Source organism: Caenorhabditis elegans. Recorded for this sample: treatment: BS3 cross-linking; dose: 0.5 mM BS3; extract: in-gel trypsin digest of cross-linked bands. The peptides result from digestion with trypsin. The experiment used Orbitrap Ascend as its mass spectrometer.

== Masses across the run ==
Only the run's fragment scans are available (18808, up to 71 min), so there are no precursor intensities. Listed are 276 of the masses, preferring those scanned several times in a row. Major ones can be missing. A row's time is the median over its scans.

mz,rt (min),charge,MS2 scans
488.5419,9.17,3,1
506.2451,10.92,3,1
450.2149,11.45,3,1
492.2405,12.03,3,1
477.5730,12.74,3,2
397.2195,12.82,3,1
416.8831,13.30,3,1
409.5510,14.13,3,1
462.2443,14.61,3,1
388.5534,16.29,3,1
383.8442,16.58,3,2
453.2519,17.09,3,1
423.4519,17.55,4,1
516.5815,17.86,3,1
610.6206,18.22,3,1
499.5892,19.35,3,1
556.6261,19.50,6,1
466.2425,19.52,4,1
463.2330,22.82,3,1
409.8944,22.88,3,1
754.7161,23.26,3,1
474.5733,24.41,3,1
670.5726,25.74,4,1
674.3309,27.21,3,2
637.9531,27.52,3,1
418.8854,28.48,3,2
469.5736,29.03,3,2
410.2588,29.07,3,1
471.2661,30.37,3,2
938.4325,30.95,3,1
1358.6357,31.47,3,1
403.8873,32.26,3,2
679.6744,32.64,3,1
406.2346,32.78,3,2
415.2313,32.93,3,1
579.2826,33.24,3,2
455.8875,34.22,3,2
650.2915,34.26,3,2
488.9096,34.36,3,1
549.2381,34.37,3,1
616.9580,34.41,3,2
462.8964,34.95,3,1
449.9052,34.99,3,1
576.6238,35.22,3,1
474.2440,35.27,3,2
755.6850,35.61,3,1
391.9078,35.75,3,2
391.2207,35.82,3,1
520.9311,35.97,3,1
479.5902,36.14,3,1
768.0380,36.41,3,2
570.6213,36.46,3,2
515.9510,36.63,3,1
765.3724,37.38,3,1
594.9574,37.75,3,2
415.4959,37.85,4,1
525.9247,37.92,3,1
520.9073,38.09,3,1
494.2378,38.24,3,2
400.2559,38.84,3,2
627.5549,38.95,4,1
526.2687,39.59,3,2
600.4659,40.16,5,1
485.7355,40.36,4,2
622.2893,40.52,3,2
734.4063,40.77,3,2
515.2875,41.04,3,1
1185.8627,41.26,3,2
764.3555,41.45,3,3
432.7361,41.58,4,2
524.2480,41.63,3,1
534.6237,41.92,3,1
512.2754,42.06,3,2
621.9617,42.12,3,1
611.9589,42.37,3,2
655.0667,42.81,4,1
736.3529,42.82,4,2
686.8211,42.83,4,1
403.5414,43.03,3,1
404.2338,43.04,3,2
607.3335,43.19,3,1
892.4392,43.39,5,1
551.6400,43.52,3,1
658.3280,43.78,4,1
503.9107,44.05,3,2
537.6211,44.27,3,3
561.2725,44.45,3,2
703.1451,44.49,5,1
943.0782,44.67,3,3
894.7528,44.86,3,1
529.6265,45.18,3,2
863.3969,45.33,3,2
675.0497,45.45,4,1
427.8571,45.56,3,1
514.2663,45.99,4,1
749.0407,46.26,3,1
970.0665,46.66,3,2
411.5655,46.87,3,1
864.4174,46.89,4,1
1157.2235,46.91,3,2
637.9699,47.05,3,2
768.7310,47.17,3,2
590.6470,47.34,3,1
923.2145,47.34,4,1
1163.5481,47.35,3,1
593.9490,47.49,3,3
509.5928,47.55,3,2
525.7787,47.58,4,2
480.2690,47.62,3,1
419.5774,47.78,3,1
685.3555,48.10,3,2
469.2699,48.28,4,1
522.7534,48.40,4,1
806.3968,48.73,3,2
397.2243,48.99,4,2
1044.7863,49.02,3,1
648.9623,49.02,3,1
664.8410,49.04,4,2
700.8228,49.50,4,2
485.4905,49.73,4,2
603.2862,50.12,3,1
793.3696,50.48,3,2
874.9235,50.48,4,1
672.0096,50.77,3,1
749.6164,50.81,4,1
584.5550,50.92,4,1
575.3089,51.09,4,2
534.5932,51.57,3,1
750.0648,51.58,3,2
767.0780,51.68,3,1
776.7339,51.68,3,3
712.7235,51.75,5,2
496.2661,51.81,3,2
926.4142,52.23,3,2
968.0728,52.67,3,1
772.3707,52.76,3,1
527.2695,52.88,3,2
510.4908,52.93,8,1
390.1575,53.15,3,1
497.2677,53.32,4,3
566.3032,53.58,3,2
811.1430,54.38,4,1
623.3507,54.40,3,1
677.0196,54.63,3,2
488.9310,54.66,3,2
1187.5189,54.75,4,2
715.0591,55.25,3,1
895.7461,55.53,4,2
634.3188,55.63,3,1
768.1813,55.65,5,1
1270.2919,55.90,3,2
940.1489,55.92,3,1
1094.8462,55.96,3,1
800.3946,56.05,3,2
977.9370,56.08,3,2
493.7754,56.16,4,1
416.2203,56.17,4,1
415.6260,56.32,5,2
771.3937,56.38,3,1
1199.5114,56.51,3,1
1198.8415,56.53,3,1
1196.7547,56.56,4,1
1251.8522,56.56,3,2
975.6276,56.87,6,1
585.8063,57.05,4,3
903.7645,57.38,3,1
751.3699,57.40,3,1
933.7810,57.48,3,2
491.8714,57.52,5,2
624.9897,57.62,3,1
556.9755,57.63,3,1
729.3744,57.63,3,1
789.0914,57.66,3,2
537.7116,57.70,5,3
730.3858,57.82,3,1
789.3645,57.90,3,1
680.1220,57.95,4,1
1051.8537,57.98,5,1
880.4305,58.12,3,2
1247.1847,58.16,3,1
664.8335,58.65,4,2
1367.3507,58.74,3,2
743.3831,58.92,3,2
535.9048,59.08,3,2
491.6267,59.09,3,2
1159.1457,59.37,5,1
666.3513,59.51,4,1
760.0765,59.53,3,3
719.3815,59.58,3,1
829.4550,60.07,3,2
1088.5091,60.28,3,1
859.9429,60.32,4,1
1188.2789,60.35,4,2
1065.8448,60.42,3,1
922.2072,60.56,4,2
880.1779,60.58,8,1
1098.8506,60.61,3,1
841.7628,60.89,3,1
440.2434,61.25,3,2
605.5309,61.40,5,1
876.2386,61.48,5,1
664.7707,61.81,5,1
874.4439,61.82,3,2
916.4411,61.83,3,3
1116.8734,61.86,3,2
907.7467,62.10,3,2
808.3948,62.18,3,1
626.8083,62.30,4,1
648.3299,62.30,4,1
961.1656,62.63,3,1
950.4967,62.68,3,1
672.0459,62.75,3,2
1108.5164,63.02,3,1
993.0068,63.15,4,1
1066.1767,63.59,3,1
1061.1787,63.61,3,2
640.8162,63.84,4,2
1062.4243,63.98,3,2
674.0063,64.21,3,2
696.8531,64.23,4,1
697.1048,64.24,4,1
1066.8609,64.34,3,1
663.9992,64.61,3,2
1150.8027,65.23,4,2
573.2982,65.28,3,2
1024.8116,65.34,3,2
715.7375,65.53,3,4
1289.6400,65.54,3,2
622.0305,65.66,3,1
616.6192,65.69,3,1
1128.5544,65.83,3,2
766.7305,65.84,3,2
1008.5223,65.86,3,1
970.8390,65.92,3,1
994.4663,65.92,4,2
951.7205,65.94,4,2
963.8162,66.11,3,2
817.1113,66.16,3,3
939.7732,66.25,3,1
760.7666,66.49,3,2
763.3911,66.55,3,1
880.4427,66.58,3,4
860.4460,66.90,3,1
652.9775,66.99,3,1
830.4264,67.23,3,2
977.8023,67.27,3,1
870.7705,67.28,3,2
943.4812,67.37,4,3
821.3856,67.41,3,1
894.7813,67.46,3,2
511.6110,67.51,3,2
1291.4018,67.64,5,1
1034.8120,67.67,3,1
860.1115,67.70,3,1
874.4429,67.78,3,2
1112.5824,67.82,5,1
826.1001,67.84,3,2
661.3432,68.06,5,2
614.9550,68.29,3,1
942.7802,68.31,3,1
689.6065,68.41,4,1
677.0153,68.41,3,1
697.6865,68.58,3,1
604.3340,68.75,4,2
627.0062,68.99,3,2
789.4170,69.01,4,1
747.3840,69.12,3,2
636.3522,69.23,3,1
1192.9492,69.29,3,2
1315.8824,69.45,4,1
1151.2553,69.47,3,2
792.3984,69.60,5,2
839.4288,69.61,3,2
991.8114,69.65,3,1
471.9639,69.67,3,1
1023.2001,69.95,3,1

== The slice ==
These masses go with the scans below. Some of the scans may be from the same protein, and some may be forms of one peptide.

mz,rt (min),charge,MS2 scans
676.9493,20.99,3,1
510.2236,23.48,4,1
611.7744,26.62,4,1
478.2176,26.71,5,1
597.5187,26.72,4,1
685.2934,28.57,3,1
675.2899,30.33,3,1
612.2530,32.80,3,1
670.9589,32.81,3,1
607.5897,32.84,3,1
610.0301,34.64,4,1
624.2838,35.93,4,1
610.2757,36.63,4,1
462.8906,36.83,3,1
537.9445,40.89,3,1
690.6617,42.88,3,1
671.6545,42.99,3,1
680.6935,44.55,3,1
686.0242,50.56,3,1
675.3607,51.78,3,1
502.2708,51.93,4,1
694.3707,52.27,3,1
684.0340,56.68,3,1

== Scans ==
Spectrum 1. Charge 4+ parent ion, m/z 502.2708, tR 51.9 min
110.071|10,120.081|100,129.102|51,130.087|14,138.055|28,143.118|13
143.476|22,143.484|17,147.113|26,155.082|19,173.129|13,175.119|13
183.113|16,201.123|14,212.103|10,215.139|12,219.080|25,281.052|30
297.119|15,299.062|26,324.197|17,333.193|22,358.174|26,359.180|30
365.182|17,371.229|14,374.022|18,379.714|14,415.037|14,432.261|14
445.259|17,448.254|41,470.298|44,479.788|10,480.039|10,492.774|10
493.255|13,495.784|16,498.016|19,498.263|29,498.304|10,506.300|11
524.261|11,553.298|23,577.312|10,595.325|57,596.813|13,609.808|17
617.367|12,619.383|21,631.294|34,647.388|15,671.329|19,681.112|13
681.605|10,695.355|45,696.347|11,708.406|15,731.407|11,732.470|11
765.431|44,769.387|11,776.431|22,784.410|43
Top hit: KLEVFNT[Dehydrated]SDTLESKVWK
Probability correct: 0.85
Could also be: KLEVFNTS[Dehydrated]DTLESKVWK, 0.05
Same sequence; the site is what is uncertain.
Protein: Condensin complex subunit dpy-26 (dpy-26, G5EGE9)
Peak identities (first sequence): 147.113 (y1), 333.193 (y2), 432.261 (y3), 647.388 (y5), 324.197 (y5++), 776.431 (y6), 445.259 (y7++), 495.784 (y8++), 553.298 (y9++), 596.813 (y10++), 695.355 (y12++), 371.229 (b3), 470.298 (b4), 617.367 (b5), 731.407 (b6), 129.102 (y1-H2O), 130.087 (y1-NH3), 379.714 (y6-H2O++), 498.016 (precursor-NH3++++), 120.081 (immonium F), 498.263 (precursor-NH3++++ isotope)

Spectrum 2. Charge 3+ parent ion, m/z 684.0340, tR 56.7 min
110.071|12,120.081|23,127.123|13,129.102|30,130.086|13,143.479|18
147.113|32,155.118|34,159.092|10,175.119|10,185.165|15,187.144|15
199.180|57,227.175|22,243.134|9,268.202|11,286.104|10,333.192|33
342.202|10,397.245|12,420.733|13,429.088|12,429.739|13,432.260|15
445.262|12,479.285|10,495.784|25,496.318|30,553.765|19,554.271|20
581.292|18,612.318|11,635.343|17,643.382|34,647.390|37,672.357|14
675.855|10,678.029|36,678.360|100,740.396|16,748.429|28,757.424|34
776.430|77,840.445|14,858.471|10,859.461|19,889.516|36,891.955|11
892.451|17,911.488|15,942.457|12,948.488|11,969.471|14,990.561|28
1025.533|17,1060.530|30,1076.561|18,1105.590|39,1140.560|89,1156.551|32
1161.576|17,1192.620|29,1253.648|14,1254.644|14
Compared with scan 1, this peptide measures about 44.03 Da heavier. The peaks in common include that scan's y1, y2, y3, y5, y6, y7++ and y8++.
Top hit: [Delta:H(2)C(2)]-KLEVFNTSDTLESKVWK
Probability correct: 0.90
Protein: Condensin complex subunit dpy-26 (dpy-26, G5EGE9)
Peak identities: 147.113 (y1), 333.192 (y2), 432.260 (y3), 647.390 (y5), 776.430 (y6), 889.516 (y7), 445.262 (y7++), 990.561 (y8), 495.784 (y8++), 1105.590 (y9), 1192.620 (y10), 891.955 (y15++), 948.488 (y16++), 155.118 (b1), 268.202 (b2), 397.245 (b3), 496.318 (b4), 643.382 (b5), 757.424 (b6), 858.471 (b7), 429.739 (b7++), 1060.530 (b9), 1161.576 (b10), 581.292 (b10++), 859.461 (b15++), 129.102 (y1-H2O), 130.086 (y1-NH3), 479.285 (b4-NH3), 740.396 (b6-NH3), 420.733 (b7-H2O++), 127.123 (a1), 678.029 (precursor-H2O+++), 678.360 (precursor-NH3+++), 243.134 (LE internal), 342.202 (LEV internal), 120.081 (immonium F), 159.092 (immonium W), 892.451 (y15++ isotope)

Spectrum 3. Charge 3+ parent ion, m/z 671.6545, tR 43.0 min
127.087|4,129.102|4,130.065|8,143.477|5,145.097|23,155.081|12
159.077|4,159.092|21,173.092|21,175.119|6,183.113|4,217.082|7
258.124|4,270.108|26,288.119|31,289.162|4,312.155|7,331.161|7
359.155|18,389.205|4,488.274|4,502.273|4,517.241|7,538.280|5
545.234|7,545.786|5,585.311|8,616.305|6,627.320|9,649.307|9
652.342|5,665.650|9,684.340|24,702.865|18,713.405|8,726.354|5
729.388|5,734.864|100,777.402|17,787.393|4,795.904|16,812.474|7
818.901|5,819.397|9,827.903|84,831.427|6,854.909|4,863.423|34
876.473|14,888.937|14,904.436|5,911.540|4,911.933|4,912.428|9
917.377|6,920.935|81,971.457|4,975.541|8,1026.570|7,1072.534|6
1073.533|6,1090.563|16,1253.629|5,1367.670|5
Top hit: ATDAWTNYDVVKM[Oxidation]NVNR
Probability correct: 0.99
Protein: Condensin complex subunit dpy-26 (dpy-26, G5EGE9)
Peak identities: 175.119 (y1), 289.162 (y2), 502.273 (y4), 649.307 (y5), 777.402 (y6), 389.205 (y6++), 876.473 (y7), 975.541 (y8), 488.274 (y8++), 1090.563 (y9), 545.786 (y9++), 1253.629 (y10), 627.320 (y10++), 1367.670 (y11), 684.340 (y11++), 734.864 (y12++), 827.903 (y13++), 863.423 (y14++), 920.935 (y15++), 971.457 (y16++), 173.092 (b2), 288.119 (b3), 359.155 (b4), 545.234 (b5), 585.311 (y5-CH4SO), 713.405 (y6-CH4SO), 812.474 (y7-CH4SO), 911.540 (y8-CH4SO), 1026.570 (y9-CH4SO), 1073.533 (y9-NH3), 652.342 (y11-CH4SO++), 702.865 (y12-CH4SO++), 726.354 (y12-NH3++), 795.904 (y13-CH4SO++), 818.901 (y13-H2O++), 819.397 (y13-NH3++), 831.427 (y14-CH4SO++), 854.909 (y14-NH3++), 888.937 (y15-CH4SO++), 911.933 (y15-H2O++), 912.428 (y15-NH3++), 155.081 (b2-H2O), 270.108 (b3-H2O), 145.097 (a2), 331.161 (a4), 517.241 (a5), 665.650 (precursor-H2O+++), 217.082 (TD internal), 258.124 (AW internal), 159.092 (immonium W)

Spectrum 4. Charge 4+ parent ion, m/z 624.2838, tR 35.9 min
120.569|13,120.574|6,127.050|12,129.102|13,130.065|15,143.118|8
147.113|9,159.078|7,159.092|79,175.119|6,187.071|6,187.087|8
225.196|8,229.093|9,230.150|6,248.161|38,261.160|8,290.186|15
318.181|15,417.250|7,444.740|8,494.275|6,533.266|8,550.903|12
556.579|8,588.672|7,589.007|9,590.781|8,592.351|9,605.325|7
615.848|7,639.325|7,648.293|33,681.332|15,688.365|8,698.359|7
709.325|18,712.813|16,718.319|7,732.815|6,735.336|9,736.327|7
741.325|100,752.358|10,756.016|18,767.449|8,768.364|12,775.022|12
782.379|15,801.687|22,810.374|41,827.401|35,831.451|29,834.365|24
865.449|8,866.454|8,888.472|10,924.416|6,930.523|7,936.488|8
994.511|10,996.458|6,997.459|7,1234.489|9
Top hit: [Carbamidomethyl]-NGIRAEEWGEDDEAIM[Oxidation]KNDTK
Probability correct: 0.70
Could also be: NGIRAE[Carbamidomethyl]EWGEDDEAIM[Oxidation]KNDTK, 0.05; none of these, 0.25
Same sequence; the site is what is uncertain.
Protein: Condensin complex subunit dpy-26 (dpy-26, G5EGE9), if the peptide is right
Peak identities (first sequence): 147.113 (y1), 248.161 (y2), 605.325 (y5), 752.358 (y6), 865.449 (y7), 936.488 (y8), 533.266 (y9++), 590.781 (y10++), 648.293 (y11++), 712.813 (y12++), 741.325 (y13++), 834.365 (y14++), 556.579 (y14+++), 718.319 (y18+++), 756.016 (y19+++), 775.022 (y20+++), 229.093 (b2), 698.359 (b6), 827.401 (b7), 129.102 (y1-H2O), 230.150 (y2-H2O), 688.365 (y6-CH4SO), 735.336 (y6-NH3), 709.325 (y13-CH4SO++), 732.815 (y13-NH3++), 681.332 (b6-NH3), 810.374 (b7-NH3), 996.458 (b8-NH3), 159.078 (GE-CO internal), 187.071 (GE internal), 159.092 (immonium W), 866.454 (y7 isotope), 997.459 (b8-NH3 isotope)

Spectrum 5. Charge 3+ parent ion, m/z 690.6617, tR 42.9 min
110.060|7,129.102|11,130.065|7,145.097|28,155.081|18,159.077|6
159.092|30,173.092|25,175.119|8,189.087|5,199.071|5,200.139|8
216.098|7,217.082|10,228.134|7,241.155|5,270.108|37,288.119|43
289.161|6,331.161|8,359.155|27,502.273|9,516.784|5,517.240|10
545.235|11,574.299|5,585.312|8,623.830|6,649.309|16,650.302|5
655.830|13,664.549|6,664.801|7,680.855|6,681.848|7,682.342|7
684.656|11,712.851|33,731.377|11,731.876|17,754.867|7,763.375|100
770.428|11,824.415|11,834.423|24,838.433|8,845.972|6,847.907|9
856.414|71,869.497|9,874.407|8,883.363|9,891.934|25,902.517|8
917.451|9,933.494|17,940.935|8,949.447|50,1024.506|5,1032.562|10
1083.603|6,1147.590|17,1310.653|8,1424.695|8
Against scan 3, this peptide measures about 57.02 Da heavier. The peaks in common include that scan's b2, b3, b4, b5, y1, y2, y4 and y5. Shifted by that mass, divided by the ion's charge: scan 3's y6 to 834.423, y7 to 933.494, y8 to 1032.562, y8++ to 516.784, y9 to 1147.590.
Top hit: ATDAWTNYDVVK[Carbamidomethyl]M[Oxidation]NVNR
Probability correct: 0.90
Protein: Condensin complex subunit dpy-26 (dpy-26, G5EGE9)
Peak identities: 175.119 (y1), 289.161 (y2), 502.273 (y4), 649.309 (y5), 834.423 (y6), 933.494 (y7), 1032.562 (y8), 516.784 (y8++), 1147.590 (y9), 574.299 (y9++), 1310.653 (y10), 655.830 (y10++), 1424.695 (y11), 712.851 (y11++), 763.375 (y12++), 856.414 (y13++), 891.934 (y14++), 949.447 (y15++), 173.092 (b2), 288.119 (b3), 359.155 (b4), 545.235 (b5), 585.312 (y5-CH4SO), 770.428 (y6-CH4SO), 869.497 (y7-CH4SO), 623.830 (y10-CH4SO++), 680.855 (y11-CH4SO++), 731.377 (y12-CH4SO++), 754.867 (y12-NH3++), 824.415 (y13-CH4SO++), 847.907 (y13-NH3++), 917.451 (y15-CH4SO++), 940.935 (y15-NH3++), 155.081 (b2-H2O), 270.108 (b3-H2O), 145.097 (a2), 331.161 (a4), 517.240 (a5), 684.656 (precursor-H2O+++), 189.087 (TD-CO internal), 199.071 (TD-H2O internal), 216.098 (TN internal), 217.082 (TD internal), 159.092 (immonium W), 731.876 (y12-CH4SO++ isotope)

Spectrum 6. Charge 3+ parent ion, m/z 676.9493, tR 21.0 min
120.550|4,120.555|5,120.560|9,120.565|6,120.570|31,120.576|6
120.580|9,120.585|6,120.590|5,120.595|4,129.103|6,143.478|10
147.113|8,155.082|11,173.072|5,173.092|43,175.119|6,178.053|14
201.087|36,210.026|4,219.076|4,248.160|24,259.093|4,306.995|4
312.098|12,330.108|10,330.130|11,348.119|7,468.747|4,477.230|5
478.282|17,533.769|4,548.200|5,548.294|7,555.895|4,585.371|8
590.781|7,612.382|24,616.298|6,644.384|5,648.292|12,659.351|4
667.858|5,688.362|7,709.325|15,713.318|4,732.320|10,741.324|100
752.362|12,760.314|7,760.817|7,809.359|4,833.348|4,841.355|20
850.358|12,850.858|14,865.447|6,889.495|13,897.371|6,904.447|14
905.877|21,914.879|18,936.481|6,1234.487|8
Top hit: AEEW[Dioxidation]GEDDEAIM[Oxidation]KNDTK
Probability correct: 0.90
Protein: Condensin complex subunit dpy-26 (dpy-26, G5EGE9)
Peak identities: 147.113 (y1), 248.160 (y2), 477.230 (y4), 752.362 (y6), 865.447 (y7), 936.481 (y8), 468.747 (y8++), 590.781 (y10++), 648.292 (y11++), 741.324 (y13++), 850.358 (y14++), 914.879 (y15++), 201.087 (b2), 330.130 (b3), 548.200 (b4), 129.103 (y1-H2O), 688.362 (y6-CH4SO), 616.298 (y11-CH4SO++), 709.325 (y13-CH4SO++), 732.320 (y13-H2O++), 841.355 (y14-H2O++), 905.877 (y15-H2O++), 173.092 (a2), 259.093 (EE internal), 330.108 (EW[Dioxidation]-H2O internal), 348.119 (EW[Dioxidation] internal), 850.858 (y14++ isotope)

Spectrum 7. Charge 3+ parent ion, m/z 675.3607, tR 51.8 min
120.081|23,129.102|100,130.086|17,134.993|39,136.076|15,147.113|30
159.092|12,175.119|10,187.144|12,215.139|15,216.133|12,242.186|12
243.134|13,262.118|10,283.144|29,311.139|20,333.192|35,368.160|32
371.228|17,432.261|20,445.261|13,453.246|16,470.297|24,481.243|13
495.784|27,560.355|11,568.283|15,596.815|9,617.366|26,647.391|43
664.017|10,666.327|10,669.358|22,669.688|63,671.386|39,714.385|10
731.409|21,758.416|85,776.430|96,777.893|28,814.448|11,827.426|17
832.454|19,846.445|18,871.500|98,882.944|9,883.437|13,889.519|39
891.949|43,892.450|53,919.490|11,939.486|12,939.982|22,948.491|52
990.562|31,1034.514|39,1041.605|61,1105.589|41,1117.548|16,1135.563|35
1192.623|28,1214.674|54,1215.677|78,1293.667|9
Compared with scan 1, the neutral mass is about 18.01 Da heavier. The peaks in common include scan 1's y1, y2, y3, y5, y6, y7++, y8++ and y10++.
Top hit: KLEVFNTSDTLESKVWK
Probability correct: 0.99
Protein: Condensin complex subunit dpy-26 (dpy-26, G5EGE9)
Peak identities: 147.113 (y1), 333.192 (y2), 432.261 (y3), 560.355 (y4), 647.391 (y5), 776.430 (y6), 889.519 (y7), 445.261 (y7++), 990.562 (y8), 495.784 (y8++), 1105.589 (y9), 1192.623 (y10), 596.815 (y10++), 1293.667 (y11), 777.893 (y13++), 827.426 (y14++), 891.949 (y15++), 948.491 (y16++), 242.186 (b2), 371.228 (b3), 470.297 (b4), 617.366 (b5), 731.409 (b6), 832.454 (b7), 919.490 (b8), 1034.514 (b9), 1135.563 (b10), 568.283 (b10++), 846.445 (b15++), 939.486 (b16++), 129.102 (y1-H2O), 130.086 (y1-NH3), 758.416 (y6-H2O), 871.500 (y7-H2O), 882.944 (y15-H2O++), 883.437 (y15-NH3++), 939.982 (y16-NH3++), 714.385 (b6-NH3), 814.448 (b7-H2O), 1117.548 (b10-H2O), 669.358 (precursor-H2O+++), 669.688 (precursor-NH3+++), 187.144 (TL-CO internal), 215.139 (TL internal), 216.133 (SK internal), 243.134 (LE internal), 262.118 (FN internal), 120.081 (immonium F), 159.092 (immonium W), 892.450 (y15++ isotope)

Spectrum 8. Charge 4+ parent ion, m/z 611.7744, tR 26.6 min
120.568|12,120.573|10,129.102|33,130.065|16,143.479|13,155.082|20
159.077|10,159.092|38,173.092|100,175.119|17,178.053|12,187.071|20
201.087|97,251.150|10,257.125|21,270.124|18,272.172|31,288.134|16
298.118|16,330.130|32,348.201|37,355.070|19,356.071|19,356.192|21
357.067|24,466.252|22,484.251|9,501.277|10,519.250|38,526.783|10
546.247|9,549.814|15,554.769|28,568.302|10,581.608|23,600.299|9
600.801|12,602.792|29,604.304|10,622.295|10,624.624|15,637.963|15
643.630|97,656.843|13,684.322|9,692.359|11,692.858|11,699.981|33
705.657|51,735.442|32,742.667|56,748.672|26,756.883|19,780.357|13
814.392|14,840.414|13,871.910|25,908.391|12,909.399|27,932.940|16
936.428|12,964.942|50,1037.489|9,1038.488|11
Top hit: AEEWGEDDEAIM[Oxidation]KNDTKH[Carbamidomethyl]PR
Probability correct: 0.85
Could also be: none of these, 0.15
Protein: Condensin complex subunit dpy-26 (dpy-26, G5EGE9)
Peak identities: 175.119 (y1), 272.172 (y2), 466.252 (y3), 348.201 (y5++), 526.783 (y8++), 600.299 (y9++), 656.843 (y10++), 692.359 (y11++), 756.883 (y12++), 814.392 (y13++), 871.910 (y14++), 581.608 (y14+++), 936.428 (y15++), 624.624 (y15+++), 964.942 (y16++), 643.630 (y16+++), 705.657 (y17+++), 748.672 (y18+++), 201.087 (b2), 330.130 (b3), 568.302 (y9-CH4SO++), 932.940 (y16-CH4SO++), 173.092 (a2), 159.077 (GE-CO internal), 187.071 (GE internal), 159.092 (immonium W), 600.801 (y9++ isotope), 692.858 (y11++ isotope)

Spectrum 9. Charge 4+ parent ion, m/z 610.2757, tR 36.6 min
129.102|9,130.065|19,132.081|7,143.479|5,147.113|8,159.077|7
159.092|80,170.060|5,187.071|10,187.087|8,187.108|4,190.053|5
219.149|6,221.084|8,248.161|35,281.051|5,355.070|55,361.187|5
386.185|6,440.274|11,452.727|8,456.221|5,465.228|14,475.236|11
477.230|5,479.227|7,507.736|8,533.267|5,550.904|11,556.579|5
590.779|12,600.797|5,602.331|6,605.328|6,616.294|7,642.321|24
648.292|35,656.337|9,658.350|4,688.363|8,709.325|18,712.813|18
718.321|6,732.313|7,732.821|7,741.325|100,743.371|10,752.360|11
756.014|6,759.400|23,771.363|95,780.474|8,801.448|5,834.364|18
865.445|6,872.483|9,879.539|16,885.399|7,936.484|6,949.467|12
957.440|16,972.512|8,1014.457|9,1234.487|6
Against scan 6, the neutral mass is about 409.25 Da heavier. Recurring here: scan 6's y2, y4, y6, y7, y8, y10++, y11++ and y13++. Moved by the same mass: scan 6's b4 to 957.440 (b8 here).
Top hit: N[Deamidated]GIRAEEWGEDDEAIM[Oxidation]KNDTK
Probability correct: 0.90
Protein: Condensin complex subunit dpy-26 (dpy-26, G5EGE9)
Peak identities: 147.113 (y1), 248.161 (y2), 477.230 (y4), 605.328 (y5), 752.360 (y6), 865.445 (y7), 936.484 (y8), 533.267 (y9++), 590.779 (y10++), 648.292 (y11++), 712.813 (y12++), 741.325 (y13++), 834.364 (y14++), 556.579 (y14+++), 718.321 (y18+++), 756.014 (y19+++), 642.321 (b6), 771.363 (b7), 386.185 (b7++), 957.440 (b8), 479.227 (b8++), 1014.457 (b9), 507.736 (b9++), 129.102 (y1-H2O), 688.363 (y6-CH4SO), 801.448 (y7-CH4SO), 872.483 (y8-CH4SO), 616.294 (y11-CH4SO++), 709.325 (y13-CH4SO++), 732.313 (y13-H2O++), 743.371 (a7), 159.077 (GE-CO internal), 187.071 (GE internal), 159.092 (immonium W), 732.821 (y13-H2O++ isotope)

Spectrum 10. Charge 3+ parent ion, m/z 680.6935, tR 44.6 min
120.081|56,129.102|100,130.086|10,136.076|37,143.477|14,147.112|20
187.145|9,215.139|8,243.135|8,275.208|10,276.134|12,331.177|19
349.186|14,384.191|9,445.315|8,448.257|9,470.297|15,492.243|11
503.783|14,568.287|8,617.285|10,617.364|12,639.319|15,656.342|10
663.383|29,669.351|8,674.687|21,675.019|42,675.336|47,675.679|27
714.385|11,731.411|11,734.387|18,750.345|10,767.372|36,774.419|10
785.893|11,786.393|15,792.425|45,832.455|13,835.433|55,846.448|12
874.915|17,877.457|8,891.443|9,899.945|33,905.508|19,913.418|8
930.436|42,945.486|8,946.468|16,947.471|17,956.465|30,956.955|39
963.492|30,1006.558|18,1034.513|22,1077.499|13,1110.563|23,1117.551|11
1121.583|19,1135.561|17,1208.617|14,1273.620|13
Compared with scan 7, this peptide measures about 16.00 Da heavier. Shared peaks include that scan's b5, b6, b7, b9, b10, b10++, b15++ and y1. Shifted by that mass, divided by the ion's charge: that scan's b16++ to 947.471, y2 to 349.186, y3 to 448.257, y5 to 663.383, y6 to 792.425.
Top hit: KLEVFNTSDTLESKVW[Oxidation]K
Probability correct: 0.90
Protein: Condensin complex subunit dpy-26 (dpy-26, G5EGE9)
Peak identities: 147.112 (y1), 349.186 (y2), 448.257 (y3), 663.383 (y5), 792.425 (y6), 905.508 (y7), 1006.558 (y8), 503.783 (y8++), 1121.583 (y9), 1208.617 (y10), 785.893 (y13++), 835.433 (y14++), 899.945 (y15++), 470.297 (b4), 617.364 (b5), 731.411 (b6), 832.455 (b7), 1034.513 (b9), 1135.561 (b10), 568.287 (b10++), 846.448 (b15++), 947.471 (b16++), 129.102 (y1-H2O), 130.086 (y1-NH3), 331.177 (y2-H2O), 774.419 (y6-H2O), 891.443 (y15-NH3++), 714.385 (b6-NH3), 1117.551 (b10-H2O), 674.687 (precursor-H2O+++), 675.019 (precursor-NH3+++), 187.145 (TL-CO internal), 215.139 (TL internal), 243.135 (LE internal), 120.081 (immonium F), 786.393 (y13++ isotope)

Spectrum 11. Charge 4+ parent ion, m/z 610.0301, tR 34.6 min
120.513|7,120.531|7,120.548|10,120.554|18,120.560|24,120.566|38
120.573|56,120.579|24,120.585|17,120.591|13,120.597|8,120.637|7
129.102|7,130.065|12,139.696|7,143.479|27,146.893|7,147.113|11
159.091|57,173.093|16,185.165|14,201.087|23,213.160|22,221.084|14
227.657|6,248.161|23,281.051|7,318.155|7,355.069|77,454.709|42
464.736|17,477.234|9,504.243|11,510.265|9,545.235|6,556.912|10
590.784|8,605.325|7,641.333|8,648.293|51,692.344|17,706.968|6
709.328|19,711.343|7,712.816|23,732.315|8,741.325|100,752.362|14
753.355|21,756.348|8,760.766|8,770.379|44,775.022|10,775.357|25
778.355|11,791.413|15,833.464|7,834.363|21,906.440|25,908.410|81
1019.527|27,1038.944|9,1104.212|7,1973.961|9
Compared with scan 9, the neutral mass is about 0.98 Da lighter. The peaks in common include that scan's y4, y5, y6, y10++, y11++, y12++, y13++ and y14++. Moved by the same mass: that scan's b6 to 641.333, b7 to 770.379.
Top hit: NGIRAEEWGEDDEAIM[Oxidation]KNDTK
Probability correct: 0.99
Protein: Condensin complex subunit dpy-26 (dpy-26, G5EGE9)
Peak identities: 147.113 (y1), 248.161 (y2), 477.234 (y4), 605.325 (y5), 752.362 (y6), 590.784 (y10++), 648.293 (y11++), 712.816 (y12++), 741.325 (y13++), 834.363 (y14++), 775.022 (y20+++), 641.333 (b6), 770.379 (b7), 129.102 (y1-H2O), 173.093 (y3-H2O++), 709.328 (y13-CH4SO++), 732.315 (y13-H2O++), 753.355 (b7-NH3), 159.091 (immonium W), 775.357 (y20+++ isotope)

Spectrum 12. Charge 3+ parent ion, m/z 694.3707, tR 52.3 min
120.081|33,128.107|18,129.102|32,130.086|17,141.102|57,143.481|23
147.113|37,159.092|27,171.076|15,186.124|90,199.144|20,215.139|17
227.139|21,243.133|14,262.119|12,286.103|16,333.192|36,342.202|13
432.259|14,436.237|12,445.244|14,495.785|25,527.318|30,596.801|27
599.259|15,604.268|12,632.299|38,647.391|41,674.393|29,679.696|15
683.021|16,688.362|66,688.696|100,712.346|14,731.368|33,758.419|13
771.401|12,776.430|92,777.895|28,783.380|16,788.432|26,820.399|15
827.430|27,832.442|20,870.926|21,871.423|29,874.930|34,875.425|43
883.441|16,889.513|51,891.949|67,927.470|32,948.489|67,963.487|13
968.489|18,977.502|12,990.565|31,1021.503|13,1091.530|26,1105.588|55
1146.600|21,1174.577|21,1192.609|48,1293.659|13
Compared with scan 7, the neutral mass is about 57.03 Da heavier. The peaks in common include that scan's y8++, y9, y10, y11, y13++, y14++, y15++ and y16++. Moved by the same mass, divided by the ion's charge: scan 7's b4 to 527.318, b5 to 674.393, b6 to 788.432, b9 to 1091.530, b10++ to 596.801.
Top hit: K[Carbamidomethyl]LEVFNTSDTLESKVWK
Probability correct: 0.50
Could also be: [Carbamidomethyl]-KLEVFNTSDTLESKVWK, 0.40
Same sequence; the site is what is uncertain.
Protein: Condensin complex subunit dpy-26 (dpy-26, G5EGE9)
Peak identities (first sequence): 147.113 (y1), 333.192 (y2), 432.259 (y3), 647.391 (y5), 776.430 (y6), 889.513 (y7), 990.565 (y8), 495.785 (y8++), 1105.588 (y9), 1192.609 (y10), 1293.659 (y11), 777.895 (y13++), 827.430 (y14++), 891.949 (y15++), 948.489 (y16++), 527.318 (b4), 674.393 (b5), 788.432 (b6), 445.244 (b7++), 1091.530 (b9), 596.801 (b10++), 129.102 (y1-H2O), 130.086 (y1-NH3), 758.419 (y6-H2O), 883.441 (y15-NH3++), 141.102 (b2-H2O++), 771.401 (b6-NH3), 436.237 (b7-H2O++), 1174.577 (b10-H2O), 688.362 (precursor-H2O+++), 688.696 (precursor-NH3+++), 215.139 (TL internal), 243.133 (LE internal), 262.119 (FN internal), 342.202 (LEV internal), 120.081 (immonium F), 159.092 (immonium W)

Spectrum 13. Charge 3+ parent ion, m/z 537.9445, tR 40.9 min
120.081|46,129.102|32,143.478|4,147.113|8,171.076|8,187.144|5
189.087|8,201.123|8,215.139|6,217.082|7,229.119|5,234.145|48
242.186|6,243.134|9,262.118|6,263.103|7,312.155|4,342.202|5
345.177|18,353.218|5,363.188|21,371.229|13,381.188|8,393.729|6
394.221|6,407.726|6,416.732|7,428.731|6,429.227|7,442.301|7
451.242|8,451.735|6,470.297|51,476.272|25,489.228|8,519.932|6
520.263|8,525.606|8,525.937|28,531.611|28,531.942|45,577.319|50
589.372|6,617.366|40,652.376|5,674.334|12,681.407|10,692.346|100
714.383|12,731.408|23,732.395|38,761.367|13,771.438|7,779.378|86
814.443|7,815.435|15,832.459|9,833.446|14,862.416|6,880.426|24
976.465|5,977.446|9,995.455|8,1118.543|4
Top hit: KLEVFNTSDTLESK selected as M+1
Probability correct: 0.75
Could also be: KLEVFN[Deamidated]TSDTLESK, 0.15
Either deamidation, or the instrument picked a heavier isotope.
Protein: Condensin complex subunit dpy-26 (dpy-26, G5EGE9)
Peak identities (first sequence): 147.113 (y1), 234.145 (y2), 363.188 (y3), 476.272 (y4), 577.319 (y5), 692.346 (y6), 779.378 (y7), 880.426 (y8), 242.186 (b2), 371.229 (b3), 470.297 (b4), 617.366 (b5), 731.408 (b6), 832.459 (b7), 416.732 (b7++), 129.102 (y1-H2O), 345.177 (y3-H2O), 674.334 (y6-H2O), 761.367 (y7-H2O), 381.188 (y7-H2O++), 862.416 (y8-H2O), 976.465 (y9-H2O), 977.446 (y9-NH3), 489.228 (y9-NH3++), 353.218 (b3-H2O), 714.383 (b6-NH3), 814.443 (b7-H2O), 815.435 (b7-NH3), 407.726 (b7-H2O++), 451.242 (b8-H2O++), 451.735 (b8-NH3++), 1118.543 (b10-NH3), 442.301 (a4), 589.372 (a5), 531.611 (precursor-H2O+++), 531.942 (precursor-NH3+++), 171.076 (TS-H2O internal), 187.144 (TL-CO internal), 189.087 (TS internal), 201.123 (EV-CO internal), 215.139 (TL internal), 217.082 (DT internal), 229.119 (EV internal), 243.134 (LE internal), 262.118 (FN internal), 342.202 (LEV internal), 120.081 (immonium F)

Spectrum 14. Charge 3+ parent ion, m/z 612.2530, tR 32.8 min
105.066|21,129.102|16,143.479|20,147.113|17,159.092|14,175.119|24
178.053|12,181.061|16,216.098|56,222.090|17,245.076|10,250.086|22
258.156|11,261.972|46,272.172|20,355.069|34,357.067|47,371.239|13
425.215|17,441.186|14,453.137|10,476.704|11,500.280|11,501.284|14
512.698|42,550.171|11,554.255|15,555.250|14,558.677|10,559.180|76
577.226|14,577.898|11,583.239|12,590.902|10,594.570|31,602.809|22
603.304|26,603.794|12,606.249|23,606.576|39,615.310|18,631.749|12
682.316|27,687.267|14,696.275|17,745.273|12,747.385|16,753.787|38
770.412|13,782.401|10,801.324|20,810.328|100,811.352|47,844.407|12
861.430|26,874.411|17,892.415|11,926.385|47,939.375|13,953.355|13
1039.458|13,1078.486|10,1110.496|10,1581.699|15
Top hit: SQLDENAIDEQESYR, carrying a calcium ion in place of two protons (+37.947 Da) at an undetermined site
Probability correct: 0.90
Protein: Condensin complex subunit dpy-26 (dpy-26, G5EGE9)
Peak identities: 175.119 (y1), 425.215 (y3), 554.255 (y4), 682.316 (y5), 811.352 (y6), 926.385 (y7), 1039.458 (y8), 1110.496 (y9), 696.275 (y11++), 753.787 (y12++), 810.328 (y13++), 583.239 (y14+++), 216.098 (b2), 687.267 (y11-H2O++), 745.273 (y12-NH3++), 801.324 (y13-H2O++), 606.249 (precursor-H2O+++), 606.576 (precursor-NH3+++)

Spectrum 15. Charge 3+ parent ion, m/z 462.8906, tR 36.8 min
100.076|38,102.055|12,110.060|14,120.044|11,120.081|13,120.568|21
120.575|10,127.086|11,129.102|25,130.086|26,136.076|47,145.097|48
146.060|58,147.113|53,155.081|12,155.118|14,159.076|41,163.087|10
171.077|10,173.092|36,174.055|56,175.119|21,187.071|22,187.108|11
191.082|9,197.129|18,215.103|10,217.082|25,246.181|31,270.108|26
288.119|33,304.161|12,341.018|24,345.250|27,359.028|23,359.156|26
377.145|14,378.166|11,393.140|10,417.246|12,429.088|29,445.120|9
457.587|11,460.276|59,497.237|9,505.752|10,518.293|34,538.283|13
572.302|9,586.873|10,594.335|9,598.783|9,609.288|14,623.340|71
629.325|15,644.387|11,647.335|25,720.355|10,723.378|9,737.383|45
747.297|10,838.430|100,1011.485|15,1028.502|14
Relative to scan 3, this peptide measures about 626.29 Da lighter. Recurring here: that scan's b2, b3 and b4.
Top hit: ATDAW[Trp->Kynurenin]TNYDVVK
Probability correct: 0.90
Protein: Condensin complex subunit dpy-26 (dpy-26, G5EGE9)
Peak identities: 147.113 (y1), 246.181 (y2), 345.250 (y3), 460.276 (y4), 623.340 (y5), 737.383 (y6), 838.430 (y7), 1028.502 (y8), 173.092 (b2), 288.119 (b3), 359.156 (b4), 129.102 (y1-H2O), 130.086 (y1-NH3), 720.355 (y6-NH3), 1011.485 (y8-NH3), 505.752 (y8-H2O++), 598.783 (y10-H2O++), 155.081 (b2-H2O), 270.108 (b3-H2O), 747.297 (b7-NH3), 145.097 (a2), 159.076 (DA-CO internal), 187.071 (DA internal), 187.108 (DV-CO internal), 215.103 (DV internal), 217.082 (TD internal), 377.145 (DAW[Trp->Kynurenin] internal), 378.166 (YDV internal), 393.140 (NYD internal), 136.076 (immonium Y)

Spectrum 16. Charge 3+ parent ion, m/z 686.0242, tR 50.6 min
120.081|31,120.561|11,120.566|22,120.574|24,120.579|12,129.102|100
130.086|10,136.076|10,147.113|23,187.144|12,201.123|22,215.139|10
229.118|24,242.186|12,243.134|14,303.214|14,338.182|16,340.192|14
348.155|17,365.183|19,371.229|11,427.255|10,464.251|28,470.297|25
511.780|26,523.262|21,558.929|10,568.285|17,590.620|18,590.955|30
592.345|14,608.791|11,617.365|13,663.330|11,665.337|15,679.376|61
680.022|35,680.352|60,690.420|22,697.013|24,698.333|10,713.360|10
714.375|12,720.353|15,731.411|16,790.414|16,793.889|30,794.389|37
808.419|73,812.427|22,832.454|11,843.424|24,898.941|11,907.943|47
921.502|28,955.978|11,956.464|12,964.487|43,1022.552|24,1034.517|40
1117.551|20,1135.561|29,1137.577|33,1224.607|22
Compared with scan 7, this peptide measures about 31.99 Da heavier. Recurring here: that scan's b4, b5, b6, b7, b9, b10, b10++ and y1. Moved by the same mass: that scan's y2 to 365.183, y3 to 464.251, y4 to 592.345, y5 to 679.376, y6 to 808.419.
Top hit: KLEVFNTSDTLESKVW[Dioxidation]K
Probability correct: 0.90
Protein: Condensin complex subunit dpy-26 (dpy-26, G5EGE9)
Peak identities: 147.113 (y1), 365.183 (y2), 464.251 (y3), 592.345 (y4), 679.376 (y5), 340.192 (y5++), 808.419 (y6), 921.502 (y7), 1022.552 (y8), 511.780 (y8++), 1137.577 (y9), 1224.607 (y10), 663.330 (y11++), 720.353 (y12++), 793.889 (y13++), 843.424 (y14++), 907.943 (y15++), 964.487 (y16++), 242.186 (b2), 371.229 (b3), 470.297 (b4), 617.365 (b5), 731.411 (b6), 832.454 (b7), 1034.517 (b9), 1135.561 (b10), 568.285 (b10++), 129.102 (y1-H2O), 130.086 (y1-NH3), 348.155 (y2-NH3), 790.414 (y6-H2O), 898.941 (y15-H2O++), 955.978 (y16-NH3++), 714.375 (b6-NH3), 1117.551 (b10-H2O), 680.022 (precursor-H2O+++), 680.352 (precursor-NH3+++), 187.144 (TL-CO internal), 201.123 (EV-CO internal), 215.139 (TL internal), 229.118 (EV internal), 243.134 (LE internal), 120.081 (immonium F), 794.389 (y13++ isotope)

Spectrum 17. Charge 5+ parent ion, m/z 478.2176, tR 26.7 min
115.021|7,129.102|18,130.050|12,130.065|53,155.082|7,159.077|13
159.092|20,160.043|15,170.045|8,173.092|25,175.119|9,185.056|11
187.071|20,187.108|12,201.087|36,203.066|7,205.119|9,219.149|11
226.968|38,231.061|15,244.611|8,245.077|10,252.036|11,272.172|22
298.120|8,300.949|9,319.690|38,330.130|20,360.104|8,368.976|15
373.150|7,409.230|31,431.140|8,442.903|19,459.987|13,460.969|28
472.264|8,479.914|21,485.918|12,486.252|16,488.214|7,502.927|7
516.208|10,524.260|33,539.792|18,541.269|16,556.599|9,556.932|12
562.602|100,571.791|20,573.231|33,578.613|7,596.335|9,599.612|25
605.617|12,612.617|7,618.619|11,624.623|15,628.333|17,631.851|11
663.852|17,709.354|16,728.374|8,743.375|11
Against scan 8, the neutral mass is about 57.02 Da lighter. The peaks in common include scan 8's b2, b3, y1 and y2. Moved by the same mass, divided by the ion's charge: scan 8's y3 to 409.230, y5++ to 319.690, y9++ to 571.791, y10++ to 628.333, y11++ to 663.852.
Top hit: AEEWGEDDEAIM[Oxidation]KNDTKHPR
Probability correct: 0.99
Protein: Condensin complex subunit dpy-26 (dpy-26, G5EGE9)
Peak identities: 175.119 (y1), 272.172 (y2), 409.230 (y3), 205.119 (y3++), 319.690 (y5++), 571.791 (y9++), 628.333 (y10++), 663.852 (y11++), 442.903 (y11+++), 728.374 (y12++), 485.918 (y12+++), 524.260 (y13+++), 562.602 (y14+++), 605.617 (y15+++), 624.623 (y16+++), 201.087 (b2), 330.130 (b3), 516.208 (b4), 573.231 (b5), 539.792 (y9-CH4SO++), 596.335 (y10-CH4SO++), 631.851 (y11-CH4SO++), 173.092 (a2), 488.214 (a4), 159.077 (GE-CO internal), 187.071 (GE internal), 203.066 (DD-CO internal), 231.061 (DD internal), 245.077 (ED internal), 360.104 (EDD internal), 373.150 (EWG internal), 431.140 (DDEA internal), 159.092 (immonium W), 486.252 (y12+++ isotope)

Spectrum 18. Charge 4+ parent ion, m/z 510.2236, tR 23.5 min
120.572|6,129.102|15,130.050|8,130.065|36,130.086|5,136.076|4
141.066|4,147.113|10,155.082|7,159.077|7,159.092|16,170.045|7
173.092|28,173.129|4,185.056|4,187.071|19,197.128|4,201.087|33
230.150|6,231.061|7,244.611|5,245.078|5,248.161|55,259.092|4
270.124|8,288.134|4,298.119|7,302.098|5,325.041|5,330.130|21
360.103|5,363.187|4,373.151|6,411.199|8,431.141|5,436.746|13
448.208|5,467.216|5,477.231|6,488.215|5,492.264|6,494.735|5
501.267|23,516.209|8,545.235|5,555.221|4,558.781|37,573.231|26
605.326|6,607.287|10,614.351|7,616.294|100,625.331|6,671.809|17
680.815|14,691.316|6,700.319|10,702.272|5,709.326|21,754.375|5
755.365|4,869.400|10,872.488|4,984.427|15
Top hit: no peptide assigned

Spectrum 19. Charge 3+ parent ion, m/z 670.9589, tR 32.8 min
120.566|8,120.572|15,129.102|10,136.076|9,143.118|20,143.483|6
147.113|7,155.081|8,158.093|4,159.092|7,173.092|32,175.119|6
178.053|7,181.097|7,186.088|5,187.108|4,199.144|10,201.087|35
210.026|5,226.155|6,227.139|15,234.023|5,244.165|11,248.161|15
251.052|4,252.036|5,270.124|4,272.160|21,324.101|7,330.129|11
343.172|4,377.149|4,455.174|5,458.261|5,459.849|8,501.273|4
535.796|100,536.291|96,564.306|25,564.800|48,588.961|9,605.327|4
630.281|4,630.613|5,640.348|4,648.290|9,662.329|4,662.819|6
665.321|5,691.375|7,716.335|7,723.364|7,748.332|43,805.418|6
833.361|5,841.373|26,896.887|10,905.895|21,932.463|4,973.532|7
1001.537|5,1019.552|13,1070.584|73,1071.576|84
Top hit: AEEWGE[Methyl]DDEAIM[Oxidation]KNDTK
Probability correct: 0.30
Could also be: AEEWGEDDE[Methyl]AIM[Oxidation]KNDTK, 0.05; none of these, 0.65
Same sequence; the site is what is uncertain.
Protein: Condensin complex subunit dpy-26 (dpy-26, G5EGE9), if the peptide is right
Peak identities (first sequence): 147.113 (y1), 248.161 (y2), 605.327 (y5), 648.290 (y11++), 748.332 (y13++), 841.373 (y14++), 905.895 (y15++), 201.087 (b2), 330.129 (b3), 129.102 (y1-H2O), 716.335 (y13-CH4SO++), 896.887 (y15-H2O++), 173.092 (a2), 159.092 (immonium W)

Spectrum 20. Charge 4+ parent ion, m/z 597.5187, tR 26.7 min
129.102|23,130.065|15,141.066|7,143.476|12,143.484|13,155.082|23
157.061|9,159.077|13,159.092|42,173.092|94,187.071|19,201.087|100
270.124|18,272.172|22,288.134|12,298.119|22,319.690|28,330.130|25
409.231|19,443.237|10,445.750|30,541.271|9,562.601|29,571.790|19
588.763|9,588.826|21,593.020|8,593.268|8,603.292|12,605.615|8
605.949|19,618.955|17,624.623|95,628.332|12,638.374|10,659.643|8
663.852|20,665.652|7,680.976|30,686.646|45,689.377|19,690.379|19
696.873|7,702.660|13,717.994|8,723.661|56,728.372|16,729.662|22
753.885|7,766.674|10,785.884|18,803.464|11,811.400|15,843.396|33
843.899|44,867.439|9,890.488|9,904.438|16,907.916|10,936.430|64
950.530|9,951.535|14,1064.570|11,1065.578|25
Same neutral mass as scan 17, at another charge and at about the same time. Shared peaks include scan 17's y5++, y9++, y10++, y11++, y12++, y14+++, y15+++ and y16+++.
Top hit: AEEWGEDDEAIM[Oxidation]KNDTKHPR
Probability correct: 0.99
Protein: Condensin complex subunit dpy-26 (dpy-26, G5EGE9)
Peak identities: 272.172 (y2), 409.231 (y3), 638.374 (y5), 319.690 (y5++), 867.439 (y7), 571.790 (y9++), 628.332 (y10++), 663.852 (y11++), 728.372 (y12++), 785.884 (y13++), 843.396 (y14++), 562.601 (y14+++), 907.916 (y15++), 605.615 (y15+++), 936.430 (y16++), 624.623 (y16+++), 686.646 (y17+++), 729.662 (y18+++), 201.087 (b2), 330.130 (b3), 753.885 (y13-CH4SO++), 811.400 (y14-CH4SO++), 173.092 (a2), 593.020 (precursor-H2O++++), 593.268 (precursor-NH3++++), 159.077 (GE-CO internal), 187.071 (GE internal), 159.092 (immonium W), 843.899 (y14++ isotope)

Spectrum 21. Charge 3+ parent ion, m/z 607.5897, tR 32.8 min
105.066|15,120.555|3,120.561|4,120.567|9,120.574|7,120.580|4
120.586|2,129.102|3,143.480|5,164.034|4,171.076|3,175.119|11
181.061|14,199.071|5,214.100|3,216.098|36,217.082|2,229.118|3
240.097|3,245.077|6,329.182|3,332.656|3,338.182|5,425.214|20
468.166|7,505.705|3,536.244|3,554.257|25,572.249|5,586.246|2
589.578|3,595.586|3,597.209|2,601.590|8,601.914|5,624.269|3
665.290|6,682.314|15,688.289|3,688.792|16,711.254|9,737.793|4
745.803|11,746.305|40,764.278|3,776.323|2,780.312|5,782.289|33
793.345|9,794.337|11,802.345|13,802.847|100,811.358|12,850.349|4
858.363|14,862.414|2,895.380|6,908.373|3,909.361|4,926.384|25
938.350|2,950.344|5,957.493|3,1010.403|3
Compared with scan 14, this peptide measures about 13.99 Da lighter. Recurring here: scan 14's b2, y1, y3, y4, y5, y6 and y7.
Top hit: SQLDENAIDEQESYR and an aluminium ion in place of three protons (+23.958 Da), position not fixed by the fragments
Probability correct: 0.90
Protein: Condensin complex subunit dpy-26 (dpy-26, G5EGE9)
Peak identities: 175.119 (y1), 338.182 (y2), 425.214 (y3), 554.257 (y4), 682.314 (y5), 811.358 (y6), 926.384 (y7), 216.098 (b2), 329.182 (b3), 468.166 (b4), 597.209 (b5), 711.254 (b6), 782.289 (b7), 895.380 (b8), 1010.403 (b9), 536.244 (y4-H2O), 665.290 (y5-NH3), 332.656 (y5-H2O++), 793.345 (y6-H2O), 794.337 (y6-NH3), 908.373 (y7-H2O), 909.361 (y7-NH3), 737.793 (y12-H2O++), 858.363 (y14-H2O++), 199.071 (b2-NH3), 764.278 (b7-H2O), 601.590 (precursor-H2O+++), 601.914 (precursor-NH3+++), 217.082 (ES internal), 229.118 (ID internal), 245.077 (DE internal)

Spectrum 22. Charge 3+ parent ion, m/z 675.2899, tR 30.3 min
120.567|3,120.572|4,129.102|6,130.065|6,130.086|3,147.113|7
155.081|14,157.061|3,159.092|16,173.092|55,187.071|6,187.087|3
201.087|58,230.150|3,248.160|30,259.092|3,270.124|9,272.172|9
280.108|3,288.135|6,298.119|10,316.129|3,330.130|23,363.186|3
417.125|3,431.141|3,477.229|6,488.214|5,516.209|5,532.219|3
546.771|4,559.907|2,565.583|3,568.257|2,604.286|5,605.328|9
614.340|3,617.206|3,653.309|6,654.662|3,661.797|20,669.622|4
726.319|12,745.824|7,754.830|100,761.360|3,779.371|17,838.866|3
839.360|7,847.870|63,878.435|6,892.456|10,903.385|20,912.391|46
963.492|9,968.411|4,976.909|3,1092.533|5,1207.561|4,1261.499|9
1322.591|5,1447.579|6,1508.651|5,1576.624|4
Top hit: no reliable match

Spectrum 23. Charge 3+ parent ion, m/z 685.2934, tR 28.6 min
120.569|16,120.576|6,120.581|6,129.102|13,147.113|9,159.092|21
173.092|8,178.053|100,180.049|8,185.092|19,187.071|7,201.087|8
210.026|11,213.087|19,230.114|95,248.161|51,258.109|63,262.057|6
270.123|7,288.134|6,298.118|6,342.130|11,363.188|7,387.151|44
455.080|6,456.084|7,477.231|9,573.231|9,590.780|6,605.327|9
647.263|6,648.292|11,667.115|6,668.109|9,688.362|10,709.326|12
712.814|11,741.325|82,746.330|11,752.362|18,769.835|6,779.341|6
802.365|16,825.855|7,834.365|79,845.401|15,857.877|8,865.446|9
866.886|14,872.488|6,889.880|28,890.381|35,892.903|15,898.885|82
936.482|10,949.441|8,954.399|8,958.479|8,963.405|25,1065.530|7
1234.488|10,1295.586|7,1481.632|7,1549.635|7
Against scan 6, the neutral mass is about 25.03 Da heavier. Shared peaks include that scan's y2, y4, y6, y7, y8, y10++, y11++ and y13++. Shifted by that mass: scan 6's b4 to 573.231.
Top hit: [Carbamidomethyl]-AEEWGEDDEAIM[Oxidation]KNDTK
Probability correct: 0.80
Could also be: AE[Carbamidomethyl]EWGEDDEAIM[Oxidation]KNDTK, 0.05; none of these, 0.15
Same sequence; the site is what is uncertain.
Protein: Condensin complex subunit dpy-26 (dpy-26, G5EGE9)
Peak identities (first sequence): 147.113 (y1), 248.161 (y2), 363.188 (y3), 477.231 (y4), 605.327 (y5), 752.362 (y6), 865.446 (y7), 936.482 (y8), 1065.530 (y9), 590.780 (y10++), 1295.586 (y11), 648.292 (y11++), 712.814 (y12++), 1481.632 (y13), 741.325 (y13++), 834.365 (y14++), 898.885 (y15++), 963.405 (y16++), 258.109 (b2), 387.151 (b3), 573.231 (b4), 129.102 (y1-H2O), 173.092 (y3-H2O++), 688.362 (y6-CH4SO), 872.488 (y8-CH4SO), 709.326 (y13-CH4SO++), 802.365 (y14-CH4SO++), 825.855 (y14-NH3++), 866.886 (y15-CH4SO++), 889.880 (y15-H2O++), 890.381 (y15-NH3++), 230.114 (a2), 187.071 (GE internal), 201.087 (EA internal), 159.092 (immonium W)

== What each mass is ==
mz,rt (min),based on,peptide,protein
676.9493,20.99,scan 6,AEEW[Dioxidation]GEDDEAIM[Oxidation]KNDTK,dpy-26
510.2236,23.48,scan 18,not assigned,-
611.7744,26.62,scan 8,AEEWGEDDEAIM[Oxidation]KNDTKH[Carbamidomethyl]PR,dpy-26
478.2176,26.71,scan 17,AEEWGEDDEAIM[Oxidation]KNDTKHPR,dpy-26
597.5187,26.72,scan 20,AEEWGEDDEAIM[Oxidation]KNDTKHPR,dpy-26
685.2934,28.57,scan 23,[Carbamidomethyl]-AEEWGEDDEAIM[Oxidation]KNDTK (site uncertain),dpy-26
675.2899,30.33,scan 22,not assigned,-
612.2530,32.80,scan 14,SQLDENAIDEQESYR with a calcium ion in place of two protons (+37.947 Da) (unlocalised),dpy-26
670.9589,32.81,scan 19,AEEWGE[Methyl]DDEAIM[Oxidation]KNDTK (only a guess),"dpy-26, if the peptide is right"
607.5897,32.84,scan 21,SQLDENAIDEQESYR with an aluminium ion in place of three protons (+23.958 Da); the site is not settled,dpy-26
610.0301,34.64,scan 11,NGIRAEEWGEDDEAIM[Oxidation]KNDTK,dpy-26
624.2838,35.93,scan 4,[Carbamidomethyl]-NGIRAEEWGEDDEAIM[Oxidation]KNDTK (uncertain),"dpy-26, if the peptide is right"
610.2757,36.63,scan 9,N[Deamidated]GIRAEEWGEDDEAIM[Oxidation]KNDTK,dpy-26
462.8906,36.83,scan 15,ATDAW[Trp->Kynurenin]TNYDVVK,dpy-26
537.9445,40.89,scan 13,KLEVFNTSDTLESK selected as M+1 (uncertain),dpy-26
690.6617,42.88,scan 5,ATDAWTNYDVVK[Carbamidomethyl]M[Oxidation]NVNR,dpy-26
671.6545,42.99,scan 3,ATDAWTNYDVVKM[Oxidation]NVNR,dpy-26
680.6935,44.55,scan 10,KLEVFNTSDTLESKVW[Oxidation]K,dpy-26
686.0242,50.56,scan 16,KLEVFNTSDTLESKVW[Dioxidation]K,dpy-26
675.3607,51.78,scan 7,KLEVFNTSDTLESKVWK,dpy-26
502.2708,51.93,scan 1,KLEVFNT[Dehydrated]SDTLESKVWK (site uncertain),dpy-26
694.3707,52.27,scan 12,K[Carbamidomethyl]LEVFNTSDTLESKVWK (site uncertain),dpy-26
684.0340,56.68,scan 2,[Delta:H(2)C(2)]-KLEVFNTSDTLESKVWK,dpy-26

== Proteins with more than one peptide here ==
- Scans 1, 2, 3, 5, 6, 7, 8, 9, 10, 11, 12, 13, 14, 15, 16, 17, 20, 21 and 23: 8 peptides of Condensin complex subunit dpy-26 (dpy-26, G5EGE9). These scans cover residues 484-524, 534-550 and 554-568 of its 1263 residues. Scans 4 and 19 may belong here too.